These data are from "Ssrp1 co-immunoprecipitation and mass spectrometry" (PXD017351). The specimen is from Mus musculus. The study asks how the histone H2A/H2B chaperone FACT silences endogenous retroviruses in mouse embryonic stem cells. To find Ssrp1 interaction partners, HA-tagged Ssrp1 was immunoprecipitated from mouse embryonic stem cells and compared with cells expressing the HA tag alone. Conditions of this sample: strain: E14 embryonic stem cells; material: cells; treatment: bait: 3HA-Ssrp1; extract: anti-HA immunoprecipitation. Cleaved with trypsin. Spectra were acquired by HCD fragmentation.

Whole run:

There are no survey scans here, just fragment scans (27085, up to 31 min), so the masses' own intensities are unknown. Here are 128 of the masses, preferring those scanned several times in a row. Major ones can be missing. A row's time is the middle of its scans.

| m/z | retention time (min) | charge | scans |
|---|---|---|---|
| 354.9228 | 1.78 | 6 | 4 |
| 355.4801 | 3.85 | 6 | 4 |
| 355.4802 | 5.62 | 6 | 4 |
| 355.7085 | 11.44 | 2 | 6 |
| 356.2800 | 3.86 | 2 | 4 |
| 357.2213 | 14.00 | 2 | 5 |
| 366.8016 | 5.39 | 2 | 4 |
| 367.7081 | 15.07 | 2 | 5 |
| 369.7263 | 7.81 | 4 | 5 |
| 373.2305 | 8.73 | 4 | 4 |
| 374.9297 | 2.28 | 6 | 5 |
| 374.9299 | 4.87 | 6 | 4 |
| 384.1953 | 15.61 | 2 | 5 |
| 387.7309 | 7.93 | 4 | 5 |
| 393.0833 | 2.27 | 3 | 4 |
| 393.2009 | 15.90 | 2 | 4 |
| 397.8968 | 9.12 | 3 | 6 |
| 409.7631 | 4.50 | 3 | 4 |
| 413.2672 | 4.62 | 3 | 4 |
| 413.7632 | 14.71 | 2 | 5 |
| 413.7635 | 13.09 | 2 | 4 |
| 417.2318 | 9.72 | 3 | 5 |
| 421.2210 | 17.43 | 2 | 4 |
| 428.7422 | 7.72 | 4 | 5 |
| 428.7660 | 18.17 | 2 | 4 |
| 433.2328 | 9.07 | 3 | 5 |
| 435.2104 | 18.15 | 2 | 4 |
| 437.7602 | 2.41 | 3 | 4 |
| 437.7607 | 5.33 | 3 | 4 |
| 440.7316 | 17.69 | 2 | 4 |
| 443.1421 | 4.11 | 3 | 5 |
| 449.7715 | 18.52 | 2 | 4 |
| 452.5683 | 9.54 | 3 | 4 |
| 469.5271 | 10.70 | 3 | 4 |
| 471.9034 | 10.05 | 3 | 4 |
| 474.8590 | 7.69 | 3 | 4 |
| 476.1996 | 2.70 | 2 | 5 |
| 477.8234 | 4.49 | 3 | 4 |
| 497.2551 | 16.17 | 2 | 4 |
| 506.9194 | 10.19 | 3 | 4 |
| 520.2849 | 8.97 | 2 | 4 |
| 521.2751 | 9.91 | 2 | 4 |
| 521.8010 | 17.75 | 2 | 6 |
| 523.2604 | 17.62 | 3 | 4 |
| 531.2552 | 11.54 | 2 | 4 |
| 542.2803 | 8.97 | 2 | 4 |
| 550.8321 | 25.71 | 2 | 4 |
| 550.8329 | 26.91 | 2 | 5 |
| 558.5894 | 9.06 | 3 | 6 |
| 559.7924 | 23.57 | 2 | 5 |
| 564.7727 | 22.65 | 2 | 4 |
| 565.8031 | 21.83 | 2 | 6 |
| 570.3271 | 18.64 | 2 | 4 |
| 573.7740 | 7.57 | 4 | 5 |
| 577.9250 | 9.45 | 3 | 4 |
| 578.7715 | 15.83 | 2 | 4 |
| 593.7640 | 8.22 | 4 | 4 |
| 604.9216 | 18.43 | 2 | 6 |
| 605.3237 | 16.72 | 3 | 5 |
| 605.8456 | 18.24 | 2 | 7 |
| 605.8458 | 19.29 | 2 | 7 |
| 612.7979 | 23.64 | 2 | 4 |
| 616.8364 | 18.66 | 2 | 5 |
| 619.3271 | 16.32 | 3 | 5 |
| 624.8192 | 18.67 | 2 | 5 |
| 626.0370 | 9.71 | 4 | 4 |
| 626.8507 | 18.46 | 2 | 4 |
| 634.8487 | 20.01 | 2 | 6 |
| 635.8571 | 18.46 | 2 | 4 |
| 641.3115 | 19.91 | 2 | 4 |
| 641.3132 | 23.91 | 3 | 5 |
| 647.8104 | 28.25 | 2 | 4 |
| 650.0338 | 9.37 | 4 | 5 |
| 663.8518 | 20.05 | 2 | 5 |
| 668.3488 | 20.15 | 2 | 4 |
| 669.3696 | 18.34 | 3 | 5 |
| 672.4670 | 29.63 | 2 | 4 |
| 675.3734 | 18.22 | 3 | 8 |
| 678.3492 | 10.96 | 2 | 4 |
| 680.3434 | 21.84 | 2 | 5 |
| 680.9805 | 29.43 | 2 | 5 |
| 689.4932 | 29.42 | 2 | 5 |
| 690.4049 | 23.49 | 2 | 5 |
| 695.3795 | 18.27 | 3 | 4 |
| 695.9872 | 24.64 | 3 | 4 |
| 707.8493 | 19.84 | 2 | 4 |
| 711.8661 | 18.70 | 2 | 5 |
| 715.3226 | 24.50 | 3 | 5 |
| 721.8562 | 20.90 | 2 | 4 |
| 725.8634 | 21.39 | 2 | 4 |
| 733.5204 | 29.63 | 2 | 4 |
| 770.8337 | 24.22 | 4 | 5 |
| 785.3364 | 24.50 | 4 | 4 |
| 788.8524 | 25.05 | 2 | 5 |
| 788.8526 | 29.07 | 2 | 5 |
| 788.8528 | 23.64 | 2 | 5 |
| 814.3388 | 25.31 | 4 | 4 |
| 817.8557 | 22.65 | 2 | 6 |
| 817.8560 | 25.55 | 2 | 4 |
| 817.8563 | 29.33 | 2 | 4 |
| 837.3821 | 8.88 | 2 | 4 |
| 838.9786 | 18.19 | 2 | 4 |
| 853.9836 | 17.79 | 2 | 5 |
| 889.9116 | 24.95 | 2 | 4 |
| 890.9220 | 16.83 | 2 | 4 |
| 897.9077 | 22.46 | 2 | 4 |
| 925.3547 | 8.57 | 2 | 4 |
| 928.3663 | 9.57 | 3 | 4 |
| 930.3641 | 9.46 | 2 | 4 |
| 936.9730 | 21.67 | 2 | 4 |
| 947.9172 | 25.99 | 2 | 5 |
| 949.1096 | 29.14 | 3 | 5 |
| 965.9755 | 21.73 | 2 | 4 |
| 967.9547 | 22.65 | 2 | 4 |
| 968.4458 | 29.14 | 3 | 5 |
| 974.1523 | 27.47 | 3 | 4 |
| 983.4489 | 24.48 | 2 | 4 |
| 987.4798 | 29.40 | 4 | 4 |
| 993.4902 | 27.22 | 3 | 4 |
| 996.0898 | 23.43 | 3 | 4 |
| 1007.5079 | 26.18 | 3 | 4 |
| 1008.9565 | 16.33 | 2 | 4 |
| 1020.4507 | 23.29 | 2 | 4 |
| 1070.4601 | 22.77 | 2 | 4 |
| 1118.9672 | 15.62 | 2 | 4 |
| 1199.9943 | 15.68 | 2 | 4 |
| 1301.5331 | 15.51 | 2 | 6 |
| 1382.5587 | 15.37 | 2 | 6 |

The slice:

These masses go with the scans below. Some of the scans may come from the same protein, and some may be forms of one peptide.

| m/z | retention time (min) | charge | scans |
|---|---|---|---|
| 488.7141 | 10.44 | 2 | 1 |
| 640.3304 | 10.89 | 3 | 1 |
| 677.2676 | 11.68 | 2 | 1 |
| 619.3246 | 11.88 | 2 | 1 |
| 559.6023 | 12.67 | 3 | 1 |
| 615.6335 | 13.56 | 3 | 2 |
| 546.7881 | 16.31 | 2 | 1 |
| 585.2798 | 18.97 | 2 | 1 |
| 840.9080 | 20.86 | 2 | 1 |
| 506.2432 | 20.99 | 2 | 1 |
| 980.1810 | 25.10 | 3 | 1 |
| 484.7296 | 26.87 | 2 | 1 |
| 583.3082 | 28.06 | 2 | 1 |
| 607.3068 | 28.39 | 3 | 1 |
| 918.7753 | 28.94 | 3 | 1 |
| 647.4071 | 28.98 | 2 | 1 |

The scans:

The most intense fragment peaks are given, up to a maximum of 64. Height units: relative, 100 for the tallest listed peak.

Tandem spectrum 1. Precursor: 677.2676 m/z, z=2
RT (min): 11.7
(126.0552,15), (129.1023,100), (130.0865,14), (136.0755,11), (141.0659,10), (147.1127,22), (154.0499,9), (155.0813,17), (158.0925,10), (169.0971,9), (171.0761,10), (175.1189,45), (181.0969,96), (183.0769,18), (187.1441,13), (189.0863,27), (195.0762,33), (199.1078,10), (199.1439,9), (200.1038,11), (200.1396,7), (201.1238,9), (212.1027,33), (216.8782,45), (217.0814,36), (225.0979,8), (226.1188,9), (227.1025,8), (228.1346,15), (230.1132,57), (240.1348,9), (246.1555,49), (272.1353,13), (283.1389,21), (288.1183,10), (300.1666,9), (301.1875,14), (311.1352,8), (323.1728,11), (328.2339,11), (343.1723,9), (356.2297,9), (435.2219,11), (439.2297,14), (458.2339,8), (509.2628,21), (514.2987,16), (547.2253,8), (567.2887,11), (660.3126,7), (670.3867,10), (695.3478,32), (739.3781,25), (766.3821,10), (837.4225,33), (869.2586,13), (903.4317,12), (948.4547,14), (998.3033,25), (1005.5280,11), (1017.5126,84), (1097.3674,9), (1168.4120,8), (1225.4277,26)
Fragment ions: y1-NH3 = 158.0925 | b2-NH3 = 169.0971 | y1 = 175.1189 | b3-NH3 = 240.1348 | a4 = 328.2339 | b4 = 356.2297 | y4 = 547.2253 | y6 = 869.2586 | y7 = 998.3033 | y8 = 1097.3674 | y9 = 1168.4120 | y10 = 1225.4277
Suggested sequence: KGAVEC[+58.0055]C[+58.0055]PNC[+58.0055]R [high]
From: DnaJ homolog subfamily A member 1 (Dnaja1, P63037)

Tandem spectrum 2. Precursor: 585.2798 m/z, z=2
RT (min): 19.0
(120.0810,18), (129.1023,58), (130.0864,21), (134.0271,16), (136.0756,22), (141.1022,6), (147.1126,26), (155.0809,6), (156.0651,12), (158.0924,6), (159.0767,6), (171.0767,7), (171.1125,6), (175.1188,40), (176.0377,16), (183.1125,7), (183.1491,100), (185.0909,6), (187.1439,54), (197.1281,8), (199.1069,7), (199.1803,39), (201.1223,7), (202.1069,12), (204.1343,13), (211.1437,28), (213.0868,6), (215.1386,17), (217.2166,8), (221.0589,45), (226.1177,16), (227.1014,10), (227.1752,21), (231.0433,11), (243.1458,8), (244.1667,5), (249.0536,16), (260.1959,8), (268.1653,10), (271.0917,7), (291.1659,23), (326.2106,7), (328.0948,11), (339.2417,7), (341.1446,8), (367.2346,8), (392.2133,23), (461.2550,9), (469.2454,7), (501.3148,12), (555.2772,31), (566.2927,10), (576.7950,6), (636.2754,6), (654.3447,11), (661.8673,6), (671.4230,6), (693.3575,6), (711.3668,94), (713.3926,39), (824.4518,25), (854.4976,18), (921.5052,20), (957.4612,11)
Fragment ions: y1-H2O = 129.1023 | y1-NH3 = 130.0864 | a1 = 134.0271 | immonium Y = 136.0756 | y1 = 147.1126 | y2 = 204.1343 | a2 = 221.0589 | b2-H2O = 231.0433 | b2 = 249.0536 | int. PIG = 268.1653 | y3 = 291.1659 | b3-H2O = 328.0948 | int. PIGV = 367.2346 | y4 = 392.2133 | y9 2+ = 461.2550 | y5 = 555.2772 | y6 = 654.3447 | y7-H2O = 693.3575 | y7 = 711.3668 | y8 = 824.4518 | y9 = 921.5052
Suggested sequence: C[+58.0055]SPIGVYTSGK [high]
From: DNA replication licensing factor MCM5 (Mcm5, P49718)

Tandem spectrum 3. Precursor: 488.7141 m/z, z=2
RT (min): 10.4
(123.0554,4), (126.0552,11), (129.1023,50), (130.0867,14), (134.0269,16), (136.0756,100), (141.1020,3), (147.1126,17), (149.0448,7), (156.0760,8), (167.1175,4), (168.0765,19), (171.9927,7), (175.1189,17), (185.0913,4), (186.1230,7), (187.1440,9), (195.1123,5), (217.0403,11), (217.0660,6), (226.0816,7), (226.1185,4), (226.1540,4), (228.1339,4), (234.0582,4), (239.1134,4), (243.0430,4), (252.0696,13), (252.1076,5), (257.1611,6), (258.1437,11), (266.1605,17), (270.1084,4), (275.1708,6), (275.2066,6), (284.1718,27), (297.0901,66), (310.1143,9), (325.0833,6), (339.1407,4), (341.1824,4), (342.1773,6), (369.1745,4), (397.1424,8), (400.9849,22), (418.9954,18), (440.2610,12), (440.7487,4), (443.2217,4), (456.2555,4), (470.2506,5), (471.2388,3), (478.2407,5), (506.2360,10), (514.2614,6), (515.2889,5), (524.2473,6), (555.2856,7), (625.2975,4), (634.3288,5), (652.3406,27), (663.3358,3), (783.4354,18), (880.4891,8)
Fragment ions: y1-H2O = 129.1023 | y1-NH3 = 130.0867 | immonium Y = 136.0756 | y1 = 147.1126 | y2-H2O = 266.1605 | int. PDG = 270.1084 | y2 = 284.1718 | a2 = 297.0901 | b2 = 325.0833 | int. PDGV = 369.1745 | y4 = 440.2610 | int. PDGVH = 506.2360 | y5 = 555.2856 | y6-H2O = 634.3288 | y6 = 652.3406
Suggested sequence: YC[+58.0055]PDGVHK [high]
From: Serine/threonine-protein kinase VRK1 (Vrk1, Q80X41)

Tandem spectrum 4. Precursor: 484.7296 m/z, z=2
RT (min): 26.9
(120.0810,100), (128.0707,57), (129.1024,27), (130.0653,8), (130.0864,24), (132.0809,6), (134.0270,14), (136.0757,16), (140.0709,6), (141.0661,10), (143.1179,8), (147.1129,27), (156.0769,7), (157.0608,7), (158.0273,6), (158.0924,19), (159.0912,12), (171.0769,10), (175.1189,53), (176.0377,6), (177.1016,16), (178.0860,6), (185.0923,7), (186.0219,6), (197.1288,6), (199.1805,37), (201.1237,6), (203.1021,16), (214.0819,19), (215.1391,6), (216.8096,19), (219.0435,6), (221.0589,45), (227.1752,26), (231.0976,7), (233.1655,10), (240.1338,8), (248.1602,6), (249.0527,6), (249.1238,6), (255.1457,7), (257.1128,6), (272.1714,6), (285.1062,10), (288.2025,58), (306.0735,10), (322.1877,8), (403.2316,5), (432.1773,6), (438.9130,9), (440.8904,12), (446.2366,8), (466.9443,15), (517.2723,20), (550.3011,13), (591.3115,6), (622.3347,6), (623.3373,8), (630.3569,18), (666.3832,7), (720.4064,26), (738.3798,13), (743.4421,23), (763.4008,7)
Fragment ions: immonium F = 120.0810 | y1-NH3 = 158.0924 | y1 = 175.1189 | a2 = 221.0589 | b2 = 249.0527 | y2 = 288.2025 | b3 = 306.0735 | y3 = 403.2316 | y4 = 550.3011 | y6 = 720.4064
Suggested sequence: SC[+58.0055]GLFDLR [high]
From: Complement C4-B (C4b, P01029) (or a close relative)

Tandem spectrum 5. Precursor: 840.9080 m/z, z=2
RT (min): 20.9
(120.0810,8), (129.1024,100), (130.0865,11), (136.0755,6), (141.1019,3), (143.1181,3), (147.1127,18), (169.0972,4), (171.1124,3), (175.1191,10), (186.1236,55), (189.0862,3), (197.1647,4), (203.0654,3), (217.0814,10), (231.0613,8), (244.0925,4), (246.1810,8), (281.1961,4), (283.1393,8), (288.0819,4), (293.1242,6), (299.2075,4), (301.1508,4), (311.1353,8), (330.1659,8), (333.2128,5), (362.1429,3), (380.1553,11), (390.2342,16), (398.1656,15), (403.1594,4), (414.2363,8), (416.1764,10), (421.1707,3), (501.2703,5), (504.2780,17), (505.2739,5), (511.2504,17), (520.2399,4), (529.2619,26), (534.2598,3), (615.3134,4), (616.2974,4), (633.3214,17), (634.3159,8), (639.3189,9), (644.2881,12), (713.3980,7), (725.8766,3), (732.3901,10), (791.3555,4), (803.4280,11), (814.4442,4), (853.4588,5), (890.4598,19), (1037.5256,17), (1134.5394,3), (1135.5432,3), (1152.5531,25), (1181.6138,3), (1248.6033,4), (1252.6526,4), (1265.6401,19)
Fragment ions: immonium F = 120.0810 | y1-H2O = 129.1024 | y1-NH3 = 130.0865 | int. AV-CO = 143.1181 | y1 = 147.1127 | int. AV = 171.1124 | int. GK = 186.1236 | a2 = 203.0654 | b2 = 231.0613 | int. EN = 244.0925 | y2 = 246.1810 | b3 = 288.0819 | int. GKL = 299.2075 | int. DGK = 301.1508 | y3 = 333.2128 | y4 = 390.2342 | b4-H2O = 398.1656 | int. DGKL = 414.2363 | b4 = 416.1764 | int. DFSA = 421.1707 | a5 = 501.2703 | y5 = 504.2780 | b5-H2O = 511.2504 | b5 = 529.2619 | y6-H2O = 615.3134 | y6-NH3 = 616.2974 | y6 = 633.3214 | b6 = 644.2881 | y14 2+ = 725.8766 | y7 = 732.3901 | b7 = 791.3555 | y8 = 803.4280 | y9 = 890.4598 | y10 = 1037.5256 | y11-H2O = 1134.5394 | y11-H2O 13C = 1135.5432 | y11 = 1152.5531 | y12-NH3 = 1248.6033 | y12 = 1265.6401
Suggested sequence: DDGKLDFSAVENGSVK [very high]
From: Serine/threonine-protein kinase VRK1 (Vrk1, Q80X41)

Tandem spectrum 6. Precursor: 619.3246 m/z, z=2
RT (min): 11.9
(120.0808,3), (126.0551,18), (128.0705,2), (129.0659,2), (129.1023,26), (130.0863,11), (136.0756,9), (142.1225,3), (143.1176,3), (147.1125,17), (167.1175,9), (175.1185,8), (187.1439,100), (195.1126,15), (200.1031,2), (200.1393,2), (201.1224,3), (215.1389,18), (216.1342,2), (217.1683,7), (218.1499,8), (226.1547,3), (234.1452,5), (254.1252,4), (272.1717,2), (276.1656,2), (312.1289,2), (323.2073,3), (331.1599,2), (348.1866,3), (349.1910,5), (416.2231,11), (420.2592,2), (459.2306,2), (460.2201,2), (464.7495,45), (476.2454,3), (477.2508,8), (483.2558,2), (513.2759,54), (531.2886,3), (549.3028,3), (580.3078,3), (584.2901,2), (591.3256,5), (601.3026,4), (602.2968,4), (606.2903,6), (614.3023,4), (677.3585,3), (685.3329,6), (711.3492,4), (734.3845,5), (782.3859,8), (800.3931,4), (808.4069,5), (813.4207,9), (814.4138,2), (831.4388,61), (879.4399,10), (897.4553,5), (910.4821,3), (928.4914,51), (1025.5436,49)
Fragment ions: y1 = 175.1185 | y2 = 276.1656 | y7 = 813.4207
Suggested sequence: SSLHSLAHETR [low] / RRNSSSSLSSR as its M+1 isotope [very low]
The fragments do not clearly separate these candidates.
From: Centrosomal protein 43 (Cep43, Q66JX5), if the peptide is right

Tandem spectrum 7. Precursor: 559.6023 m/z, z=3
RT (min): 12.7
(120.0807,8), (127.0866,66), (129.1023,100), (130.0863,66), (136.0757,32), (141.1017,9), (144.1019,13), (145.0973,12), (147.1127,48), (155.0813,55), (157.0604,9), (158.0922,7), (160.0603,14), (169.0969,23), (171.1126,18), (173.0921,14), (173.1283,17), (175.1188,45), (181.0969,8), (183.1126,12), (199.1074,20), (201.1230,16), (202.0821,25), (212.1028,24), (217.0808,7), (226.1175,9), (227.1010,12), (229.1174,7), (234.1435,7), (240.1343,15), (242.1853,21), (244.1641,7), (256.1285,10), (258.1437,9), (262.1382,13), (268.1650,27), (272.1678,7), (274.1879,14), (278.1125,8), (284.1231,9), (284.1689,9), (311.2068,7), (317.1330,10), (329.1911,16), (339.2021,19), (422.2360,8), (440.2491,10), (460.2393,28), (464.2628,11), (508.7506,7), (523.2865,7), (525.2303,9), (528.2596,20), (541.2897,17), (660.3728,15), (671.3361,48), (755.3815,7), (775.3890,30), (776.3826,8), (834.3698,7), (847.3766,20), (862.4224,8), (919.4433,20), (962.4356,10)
Fragment ions: a2 = 127.0866 | y1-H2O = 129.1023 | y1-NH3 = 130.0863 | y1 = 147.1127 | b2 = 155.0813 | y3-H2O 2+ = 173.0921 | b3 = 212.1028 | y2 = 262.1382 | int. GPE = 284.1231 | y4 = 460.2393 | int. PNPTD = 525.2303 | y6 = 671.3361
Suggested sequence: GPGPEGSSSLHPNPTDK [high]
From: Breast cancer anti-estrogen resistance protein 1 (Bcar1, Q61140)

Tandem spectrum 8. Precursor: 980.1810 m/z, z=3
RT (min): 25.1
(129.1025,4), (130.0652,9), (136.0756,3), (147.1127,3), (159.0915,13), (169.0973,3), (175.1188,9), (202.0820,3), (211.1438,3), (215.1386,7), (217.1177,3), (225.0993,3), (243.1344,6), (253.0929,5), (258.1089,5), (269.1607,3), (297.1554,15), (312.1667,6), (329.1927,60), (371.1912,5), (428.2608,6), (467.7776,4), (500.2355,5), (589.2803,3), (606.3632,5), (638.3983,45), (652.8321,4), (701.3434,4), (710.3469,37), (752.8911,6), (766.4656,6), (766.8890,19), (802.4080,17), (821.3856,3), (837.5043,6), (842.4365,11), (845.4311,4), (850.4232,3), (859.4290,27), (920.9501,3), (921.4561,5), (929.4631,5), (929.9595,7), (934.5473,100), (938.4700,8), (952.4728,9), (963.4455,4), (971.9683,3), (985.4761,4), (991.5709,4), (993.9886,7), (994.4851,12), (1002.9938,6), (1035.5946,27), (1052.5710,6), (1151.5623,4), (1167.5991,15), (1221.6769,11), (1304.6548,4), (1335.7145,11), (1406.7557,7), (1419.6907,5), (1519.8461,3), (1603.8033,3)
Fragment ions: immonium W = 159.0915 | int. PA = 169.0973 | y1 = 175.1188 | int. PI = 211.1438 | a2 = 215.1386 | int. DH-CO = 225.0993 | b2 = 243.1344 | int. DH = 253.0929 | int. EQ = 258.1089 | int. PAQ = 297.1554 | y3-NH3 = 312.1667 | y3 = 329.1927 | b3 = 371.1912 | y4 = 428.2608 | y9 2+ = 467.7776 | b4 = 500.2355 | int. PAQPLV = 606.3632 | y6 = 638.3983 | b11 2+ = 652.8321 | b12-H2O 2+ = 701.3434 | b12 2+ = 710.3469 | y7 = 766.4656 | b13 2+ = 766.8890 | b14 2+ = 802.4080 | y8 = 837.5043 | b7 = 842.4365 | b15-H2O 2+ = 850.4232 | b15 2+ = 859.4290 | y9 = 934.5473 | b16 2+ = 952.4728 | b17-H2O 2+ = 993.9886 | b17-NH3 2+ = 994.4851 | b17 2+ = 1002.9938 | y10 = 1035.5946 | b9 = 1052.5710 | b10 = 1167.5991 | y11 = 1221.6769 | b11 = 1304.6548 | y12 = 1335.7145 | y13 = 1406.7557 | b12 = 1419.6907 | y14 = 1519.8461 | b14 = 1603.8033
Suggested sequence: LEQEVSRPIDHDLANWTPAQPLVPGR [very high]
From: Breast cancer anti-estrogen resistance protein 1 (Bcar1, Q61140)

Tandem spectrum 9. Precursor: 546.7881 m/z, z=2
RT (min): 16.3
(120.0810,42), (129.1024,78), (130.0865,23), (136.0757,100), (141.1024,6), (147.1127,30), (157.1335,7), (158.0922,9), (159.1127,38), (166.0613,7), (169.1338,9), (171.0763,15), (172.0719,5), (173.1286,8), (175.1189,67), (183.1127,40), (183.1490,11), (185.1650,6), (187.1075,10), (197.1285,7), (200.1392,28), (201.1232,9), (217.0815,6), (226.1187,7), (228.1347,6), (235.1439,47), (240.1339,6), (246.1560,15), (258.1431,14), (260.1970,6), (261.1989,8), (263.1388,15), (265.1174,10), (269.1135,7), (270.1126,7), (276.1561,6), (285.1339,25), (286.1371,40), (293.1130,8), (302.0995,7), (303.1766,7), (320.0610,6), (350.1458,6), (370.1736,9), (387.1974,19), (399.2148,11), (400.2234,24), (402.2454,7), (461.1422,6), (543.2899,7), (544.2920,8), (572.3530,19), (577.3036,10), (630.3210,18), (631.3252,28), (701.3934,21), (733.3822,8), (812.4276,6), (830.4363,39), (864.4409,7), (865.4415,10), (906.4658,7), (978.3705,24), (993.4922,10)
Fragment ions: immonium Y = 136.0757 | y1-NH3 = 158.0922 | y1 = 175.1189 | a2 = 235.1439 | b2 = 263.1388 | y2 = 303.1766 | y3 = 402.2454 | y5 = 572.3530 | y6 = 701.3934 | y7-H2O = 812.4276 | y7 = 830.4363 | y8 = 993.4922
Suggested sequence: VYEEGLVQR [very high]
From: Tyrosine-protein phosphatase non-receptor type 3 (Ptpn3, A2ALK8)

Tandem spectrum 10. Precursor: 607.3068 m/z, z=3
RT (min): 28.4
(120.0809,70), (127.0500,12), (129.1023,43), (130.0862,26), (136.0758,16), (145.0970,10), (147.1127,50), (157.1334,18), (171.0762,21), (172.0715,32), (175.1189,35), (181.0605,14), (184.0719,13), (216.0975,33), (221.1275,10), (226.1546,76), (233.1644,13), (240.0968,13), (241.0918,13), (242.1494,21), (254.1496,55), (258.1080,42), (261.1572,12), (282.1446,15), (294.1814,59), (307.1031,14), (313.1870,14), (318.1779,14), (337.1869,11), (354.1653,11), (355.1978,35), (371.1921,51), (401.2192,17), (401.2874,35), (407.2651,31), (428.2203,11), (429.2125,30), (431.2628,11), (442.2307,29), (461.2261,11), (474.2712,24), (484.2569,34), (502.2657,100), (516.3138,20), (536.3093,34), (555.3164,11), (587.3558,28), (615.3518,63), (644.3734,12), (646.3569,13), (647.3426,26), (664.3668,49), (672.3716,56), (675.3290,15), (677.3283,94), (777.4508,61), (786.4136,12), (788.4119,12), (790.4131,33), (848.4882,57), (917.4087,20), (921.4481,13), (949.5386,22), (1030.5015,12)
Fragment ions: immonium Y = 136.0758 | y1 = 175.1189 | b2 = 216.0975 | y3 = 401.2874 | y4 = 516.3138 | y5 = 677.3283 | y6 = 790.4131 | b8 = 917.4087 | b9 = 1030.5015
Suggested sequence: SQVTHYSNLLC[+58.0055]DLLR [high]
From: Breast cancer anti-estrogen resistance protein 1 (Bcar1, Q61140)

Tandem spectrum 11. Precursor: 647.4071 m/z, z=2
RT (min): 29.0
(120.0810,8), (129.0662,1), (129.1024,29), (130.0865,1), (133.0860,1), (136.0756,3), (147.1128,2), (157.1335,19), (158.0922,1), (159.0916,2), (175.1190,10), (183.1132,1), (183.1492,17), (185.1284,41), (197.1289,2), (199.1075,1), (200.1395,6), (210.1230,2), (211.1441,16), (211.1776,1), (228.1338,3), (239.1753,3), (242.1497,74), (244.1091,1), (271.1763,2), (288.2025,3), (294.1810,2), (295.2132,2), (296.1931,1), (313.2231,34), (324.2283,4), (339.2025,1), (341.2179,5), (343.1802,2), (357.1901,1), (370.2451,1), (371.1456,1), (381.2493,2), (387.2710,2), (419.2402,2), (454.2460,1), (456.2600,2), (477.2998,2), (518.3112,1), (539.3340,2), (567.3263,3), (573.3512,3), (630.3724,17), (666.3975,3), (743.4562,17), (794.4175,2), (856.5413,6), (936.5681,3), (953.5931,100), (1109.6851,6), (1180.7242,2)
Fragment ions: int. AG = 129.0662 | a2 = 157.1335 | y1-NH3 = 158.0922 | immonium W = 159.0916 | y1 = 175.1190 | int. PL-CO = 183.1492 | b2 = 185.1284 | int. VP = 197.1289 | int. PL = 211.1441 | int. AGV = 228.1338 | b3 = 242.1497 | int. GW = 244.1091 | y2-NH3 = 271.1763 | y2 = 288.2025 | a4 = 313.2231 | int. PLI = 324.2283 | b4 = 341.2179 | int. IGW = 357.1901 | y3-NH3 = 370.2451 | int. PLIG = 381.2493 | y3 = 387.2710 | int. IGWV = 456.2600 | y8 2+ = 477.2998 | int. PLIGW = 567.3263 | y4 = 573.3512 | y5 = 630.3724 | int. PLIGWV = 666.3975 | y6 = 743.4562 | y7 = 856.5413 | y8-NH3 = 936.5681 | y8 = 953.5931 | y10 = 1109.6851 | y11 = 1180.7242
Suggested sequence: LAGVPLIGWVLR [very high]
From: N-acylneuraminate cytidylyltransferase (Cmas, Q99KK2)

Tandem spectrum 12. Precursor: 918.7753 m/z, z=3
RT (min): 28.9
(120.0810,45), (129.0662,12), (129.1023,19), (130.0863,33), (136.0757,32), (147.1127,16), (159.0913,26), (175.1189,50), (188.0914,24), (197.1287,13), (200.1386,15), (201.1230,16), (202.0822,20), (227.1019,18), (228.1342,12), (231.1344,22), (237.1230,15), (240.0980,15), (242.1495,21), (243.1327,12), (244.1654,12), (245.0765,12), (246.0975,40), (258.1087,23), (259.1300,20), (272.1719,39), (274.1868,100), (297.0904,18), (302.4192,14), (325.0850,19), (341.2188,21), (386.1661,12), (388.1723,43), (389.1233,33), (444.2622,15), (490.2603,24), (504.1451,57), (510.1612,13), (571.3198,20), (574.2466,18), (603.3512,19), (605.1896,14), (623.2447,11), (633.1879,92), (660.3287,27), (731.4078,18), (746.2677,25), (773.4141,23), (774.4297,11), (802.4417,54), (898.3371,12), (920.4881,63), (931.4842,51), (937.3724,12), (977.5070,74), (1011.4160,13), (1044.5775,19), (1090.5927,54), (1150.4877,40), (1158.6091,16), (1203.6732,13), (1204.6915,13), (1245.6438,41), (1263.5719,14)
Fragment ions: immonium Y = 136.0757 | y1 = 175.1189 | y4-NH3 2+ = 237.1230 | y2 = 274.1868 | a2 = 297.0904 | b2 = 325.0850 | int. QEQ = 386.1661 | y4 = 490.2603 | b4 = 510.1612 | y5 = 603.3512 | b5 = 623.2447 | y6 = 731.4078 | y7 = 802.4417 | b7 = 898.3371 | y16-NH3 2+ = 920.4881 | y8 = 931.4842 | b8 = 1011.4160 | y9 = 1044.5775 | y10 = 1158.6091 | y11 = 1245.6438
Suggested sequence: YC[+58.0055]GQLQM[+15.9949]IQEQISNLEAQITDVR [high]
From: Keratin, type I cytoskeletal 9 (KRT9, P35527, Homo sapiens) (or a close relative), a common contaminant

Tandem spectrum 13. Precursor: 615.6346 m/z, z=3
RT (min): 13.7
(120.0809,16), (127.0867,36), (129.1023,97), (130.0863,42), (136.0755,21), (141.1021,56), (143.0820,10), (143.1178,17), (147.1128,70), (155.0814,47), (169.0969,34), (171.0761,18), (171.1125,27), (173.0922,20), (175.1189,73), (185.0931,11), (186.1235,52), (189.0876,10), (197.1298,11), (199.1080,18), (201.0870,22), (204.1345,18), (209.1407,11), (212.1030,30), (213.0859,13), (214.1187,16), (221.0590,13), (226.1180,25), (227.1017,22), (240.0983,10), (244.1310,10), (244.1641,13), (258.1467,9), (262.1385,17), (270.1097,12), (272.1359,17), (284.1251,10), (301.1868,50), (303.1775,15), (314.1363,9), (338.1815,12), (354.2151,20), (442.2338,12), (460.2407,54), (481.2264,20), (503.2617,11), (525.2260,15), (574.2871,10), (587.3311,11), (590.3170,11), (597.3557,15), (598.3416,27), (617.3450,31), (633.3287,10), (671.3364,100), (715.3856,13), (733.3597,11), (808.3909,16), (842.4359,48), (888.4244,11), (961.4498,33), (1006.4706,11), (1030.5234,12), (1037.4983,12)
Against scan 7, this peptide measures about 168.10 Da heavier. Shared peaks include that scan's y1, y2, y4 and y6.
Fragment ions: y1-H2O = 129.1023 | y1-NH3 = 130.0863 | a2 = 141.1021 | y1 = 147.1128 | b2 = 169.0969 | y3-H2O 2+ = 173.0922 | int. GPG = 212.1030 | b3 = 226.1180 | y2-H2O = 244.1310 | y2 = 262.1385 | int. GPE = 284.1251 | int. PTD = 314.1363 | int. SLH = 338.1815 | y4-H2O = 442.2338 | y4 = 460.2407 | y5 = 574.2871 | y6 = 671.3364 | y14 2+ = 733.3597 | y7 = 808.3909 | b12 = 1037.4983
Suggested sequence: APGPGPEGSSSLHPNPTDK [very high]
From: Breast cancer anti-estrogen resistance protein 1 (Bcar1, Q61140)

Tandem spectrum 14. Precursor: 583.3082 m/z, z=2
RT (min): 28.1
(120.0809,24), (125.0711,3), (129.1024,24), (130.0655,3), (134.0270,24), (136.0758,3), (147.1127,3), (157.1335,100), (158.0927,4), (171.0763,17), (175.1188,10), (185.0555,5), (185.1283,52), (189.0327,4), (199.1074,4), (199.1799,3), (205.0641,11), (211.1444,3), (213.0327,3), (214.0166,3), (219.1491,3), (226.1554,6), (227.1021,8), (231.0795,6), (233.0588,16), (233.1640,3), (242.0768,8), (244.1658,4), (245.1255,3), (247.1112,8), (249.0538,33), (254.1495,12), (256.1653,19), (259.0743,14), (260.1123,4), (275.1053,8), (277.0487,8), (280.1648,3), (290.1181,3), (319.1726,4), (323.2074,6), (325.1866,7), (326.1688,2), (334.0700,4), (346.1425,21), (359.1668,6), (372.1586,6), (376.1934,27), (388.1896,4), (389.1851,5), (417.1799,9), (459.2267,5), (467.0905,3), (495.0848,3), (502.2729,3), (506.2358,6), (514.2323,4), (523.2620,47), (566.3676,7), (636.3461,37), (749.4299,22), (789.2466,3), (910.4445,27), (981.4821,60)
Fragment ions: immonium F = 120.0809 | a2 = 157.1335 | y1-NH3 = 158.0927 | y1 = 175.1188 | b2 = 185.1283 | int. AC[+58.0055]-CO = 205.0641 | int. AC[+58.0055] = 233.0588 | y2-NH3 = 245.1255 | int. C[+58.0055]L-CO = 247.1112 | b3 = 256.1653 | int. C[+58.0055]L = 275.1053 | y3 = 319.1726 | int. IAC[+58.0055] = 346.1425 | y4-NH3 = 359.1668 | y4 = 376.1934 | int. C[+58.0055]LL = 388.1896 | a4 = 389.1851 | b4 = 417.1799 | int. IAC[+58.0055]L = 459.2267 | y5-NH3 = 506.2358 | y5 = 523.2620 | y6 = 636.3461 | y7 = 749.4299 | y8 = 910.4445 | y9 = 981.4821
Suggested sequence: AIAC[+58.0055]LLFGGSR [high]
From: DNA replication licensing factor MCM5 (Mcm5, P49718)

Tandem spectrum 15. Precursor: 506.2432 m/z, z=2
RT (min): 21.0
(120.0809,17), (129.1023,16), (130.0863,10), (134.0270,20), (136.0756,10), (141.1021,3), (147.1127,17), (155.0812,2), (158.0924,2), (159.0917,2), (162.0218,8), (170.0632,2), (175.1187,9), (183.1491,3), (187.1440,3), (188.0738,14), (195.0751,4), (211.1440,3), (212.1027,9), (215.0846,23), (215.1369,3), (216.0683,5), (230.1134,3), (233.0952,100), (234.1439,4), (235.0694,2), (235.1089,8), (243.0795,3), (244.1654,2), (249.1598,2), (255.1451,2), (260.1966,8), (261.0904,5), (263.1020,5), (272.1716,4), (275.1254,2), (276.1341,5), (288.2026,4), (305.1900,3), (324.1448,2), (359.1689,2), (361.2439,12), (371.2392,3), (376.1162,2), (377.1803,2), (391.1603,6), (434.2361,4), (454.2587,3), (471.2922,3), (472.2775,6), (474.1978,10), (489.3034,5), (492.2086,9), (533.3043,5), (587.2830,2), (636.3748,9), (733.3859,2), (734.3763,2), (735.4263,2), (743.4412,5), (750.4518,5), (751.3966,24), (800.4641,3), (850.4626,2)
Fragment ions: immonium F = 120.0809 | y1-H2O = 129.1023 | y1-NH3 = 130.0863 | a1 = 134.0270 | y1 = 147.1127 | int. TL-CO = 187.1440 | int. QT-H2O = 212.1027 | int. TL = 215.1369 | int. QT = 230.1134 | a2 = 233.0952 | int. DF-CO = 235.1089 | b2-H2O = 243.0795 | y2 = 260.1966 | b2 = 261.0904 | int. DF = 263.1020 | int. FQ = 276.1341 | int. FQT-H2O = 359.1689 | y3 = 361.2439 | b3 = 376.1162 | int. FQT = 377.1803 | int. DFQ = 391.1603 | y4-H2O = 471.2922 | y4-NH3 = 472.2775 | y4 = 489.3034 | int. DFQT = 492.2086 | y5 = 636.3748 | y6-H2O = 733.3859 | y6-NH3 = 734.3763 | y6 = 751.3966 | y7 = 850.4626
Suggested sequence: C[+58.0055]VDFQTLK [high]
From: DNA replication licensing factor MCM5 (Mcm5, P49718)

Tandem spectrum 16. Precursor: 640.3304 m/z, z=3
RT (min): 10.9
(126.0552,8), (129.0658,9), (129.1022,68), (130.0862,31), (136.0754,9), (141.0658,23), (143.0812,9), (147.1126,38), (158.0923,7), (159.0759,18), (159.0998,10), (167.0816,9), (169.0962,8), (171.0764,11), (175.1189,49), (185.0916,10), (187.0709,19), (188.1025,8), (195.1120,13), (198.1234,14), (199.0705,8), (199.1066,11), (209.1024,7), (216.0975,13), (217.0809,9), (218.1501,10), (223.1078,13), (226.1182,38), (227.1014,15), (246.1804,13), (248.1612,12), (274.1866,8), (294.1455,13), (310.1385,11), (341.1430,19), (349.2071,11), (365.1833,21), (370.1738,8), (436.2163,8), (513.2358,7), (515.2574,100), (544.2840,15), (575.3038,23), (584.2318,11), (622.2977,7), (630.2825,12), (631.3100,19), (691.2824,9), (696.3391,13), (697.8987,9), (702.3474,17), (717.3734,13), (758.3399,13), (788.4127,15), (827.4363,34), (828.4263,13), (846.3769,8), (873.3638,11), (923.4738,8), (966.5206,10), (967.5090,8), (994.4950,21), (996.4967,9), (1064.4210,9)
Fragment ions: y1-H2O = 129.1022 | y1-NH3 = 130.0862 | y1 = 147.1126 | y2 = 248.1612 | y3 = 349.2071 | y5 = 575.3038 | b6 = 696.3391 | y7 = 717.3734 | y8 = 788.4127 | b8 = 923.4738 | b9 = 994.4950 | y10 = 996.4967
Suggested sequence: GRPQQEVQAHAAAPETTK [very high]
From: Disks large-associated protein 5 (Dlgap5, Q8K4R9)

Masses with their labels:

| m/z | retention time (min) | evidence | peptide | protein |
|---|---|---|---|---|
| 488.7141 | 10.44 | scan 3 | YC[+58.0055]PDGVHK | Vrk1 |
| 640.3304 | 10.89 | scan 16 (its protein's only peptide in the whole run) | GRPQQEVQAHAAAPETTK | Dlgap5 (rests on one peptide) |
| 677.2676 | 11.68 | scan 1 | KGAVEC[+58.0055]C[+58.0055]PNC[+58.0055]R | Dnaja1 |
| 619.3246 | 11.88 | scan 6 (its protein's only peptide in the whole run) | SSLHSLAHETR (only a guess) | Cep43, if the peptide is right (rests on one peptide) |
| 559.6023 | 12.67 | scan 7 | GPGPEGSSSLHPNPTDK | Bcar1 |
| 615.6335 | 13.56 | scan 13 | APGPGPEGSSSLHPNPTDK | Bcar1 |
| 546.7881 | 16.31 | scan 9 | VYEEGLVQR | Ptpn3 |
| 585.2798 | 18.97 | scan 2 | C[+58.0055]SPIGVYTSGK | Mcm5 |
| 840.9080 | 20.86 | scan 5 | DDGKLDFSAVENGSVK | Vrk1 |
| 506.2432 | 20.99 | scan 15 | C[+58.0055]VDFQTLK | Mcm5 |
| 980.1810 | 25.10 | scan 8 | LEQEVSRPIDHDLANWTPAQPLVPGR | Bcar1 |
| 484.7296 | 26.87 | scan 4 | SC[+58.0055]GLFDLR | C4b (or a close relative) |
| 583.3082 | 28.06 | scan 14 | AIAC[+58.0055]LLFGGSR | Mcm5 |
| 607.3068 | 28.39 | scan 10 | SQVTHYSNLLC[+58.0055]DLLR | Bcar1 |
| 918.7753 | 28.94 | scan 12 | YC[+58.0055]GQLQM[+15.9949]IQEQISNLEAQITDVR | KRT9 of Homo sapiens (or a close relative), a contaminant |
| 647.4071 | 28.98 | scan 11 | LAGVPLIGWVLR | Cmas |

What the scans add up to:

- Scans 2, 14 and 15: 3 peptides of DNA replication licensing factor MCM5 (Mcm5, P49718). These scans cover residues 221-228, 352-362 and 397-407 of its 734 residues.
- Scans 3 and 5: 2 peptides of Serine/threonine-protein kinase VRK1 (Vrk1, Q80X41). These scans cover residues 204-211 and 335-350 of its 440 residues.
- Scans 7, 8, 10 and 13: 4 peptides of Breast cancer anti-estrogen resistance protein 1 (Bcar1, Q61140). These scans cover residues 614-632, 711-736 and 814-828 of its 874 residues.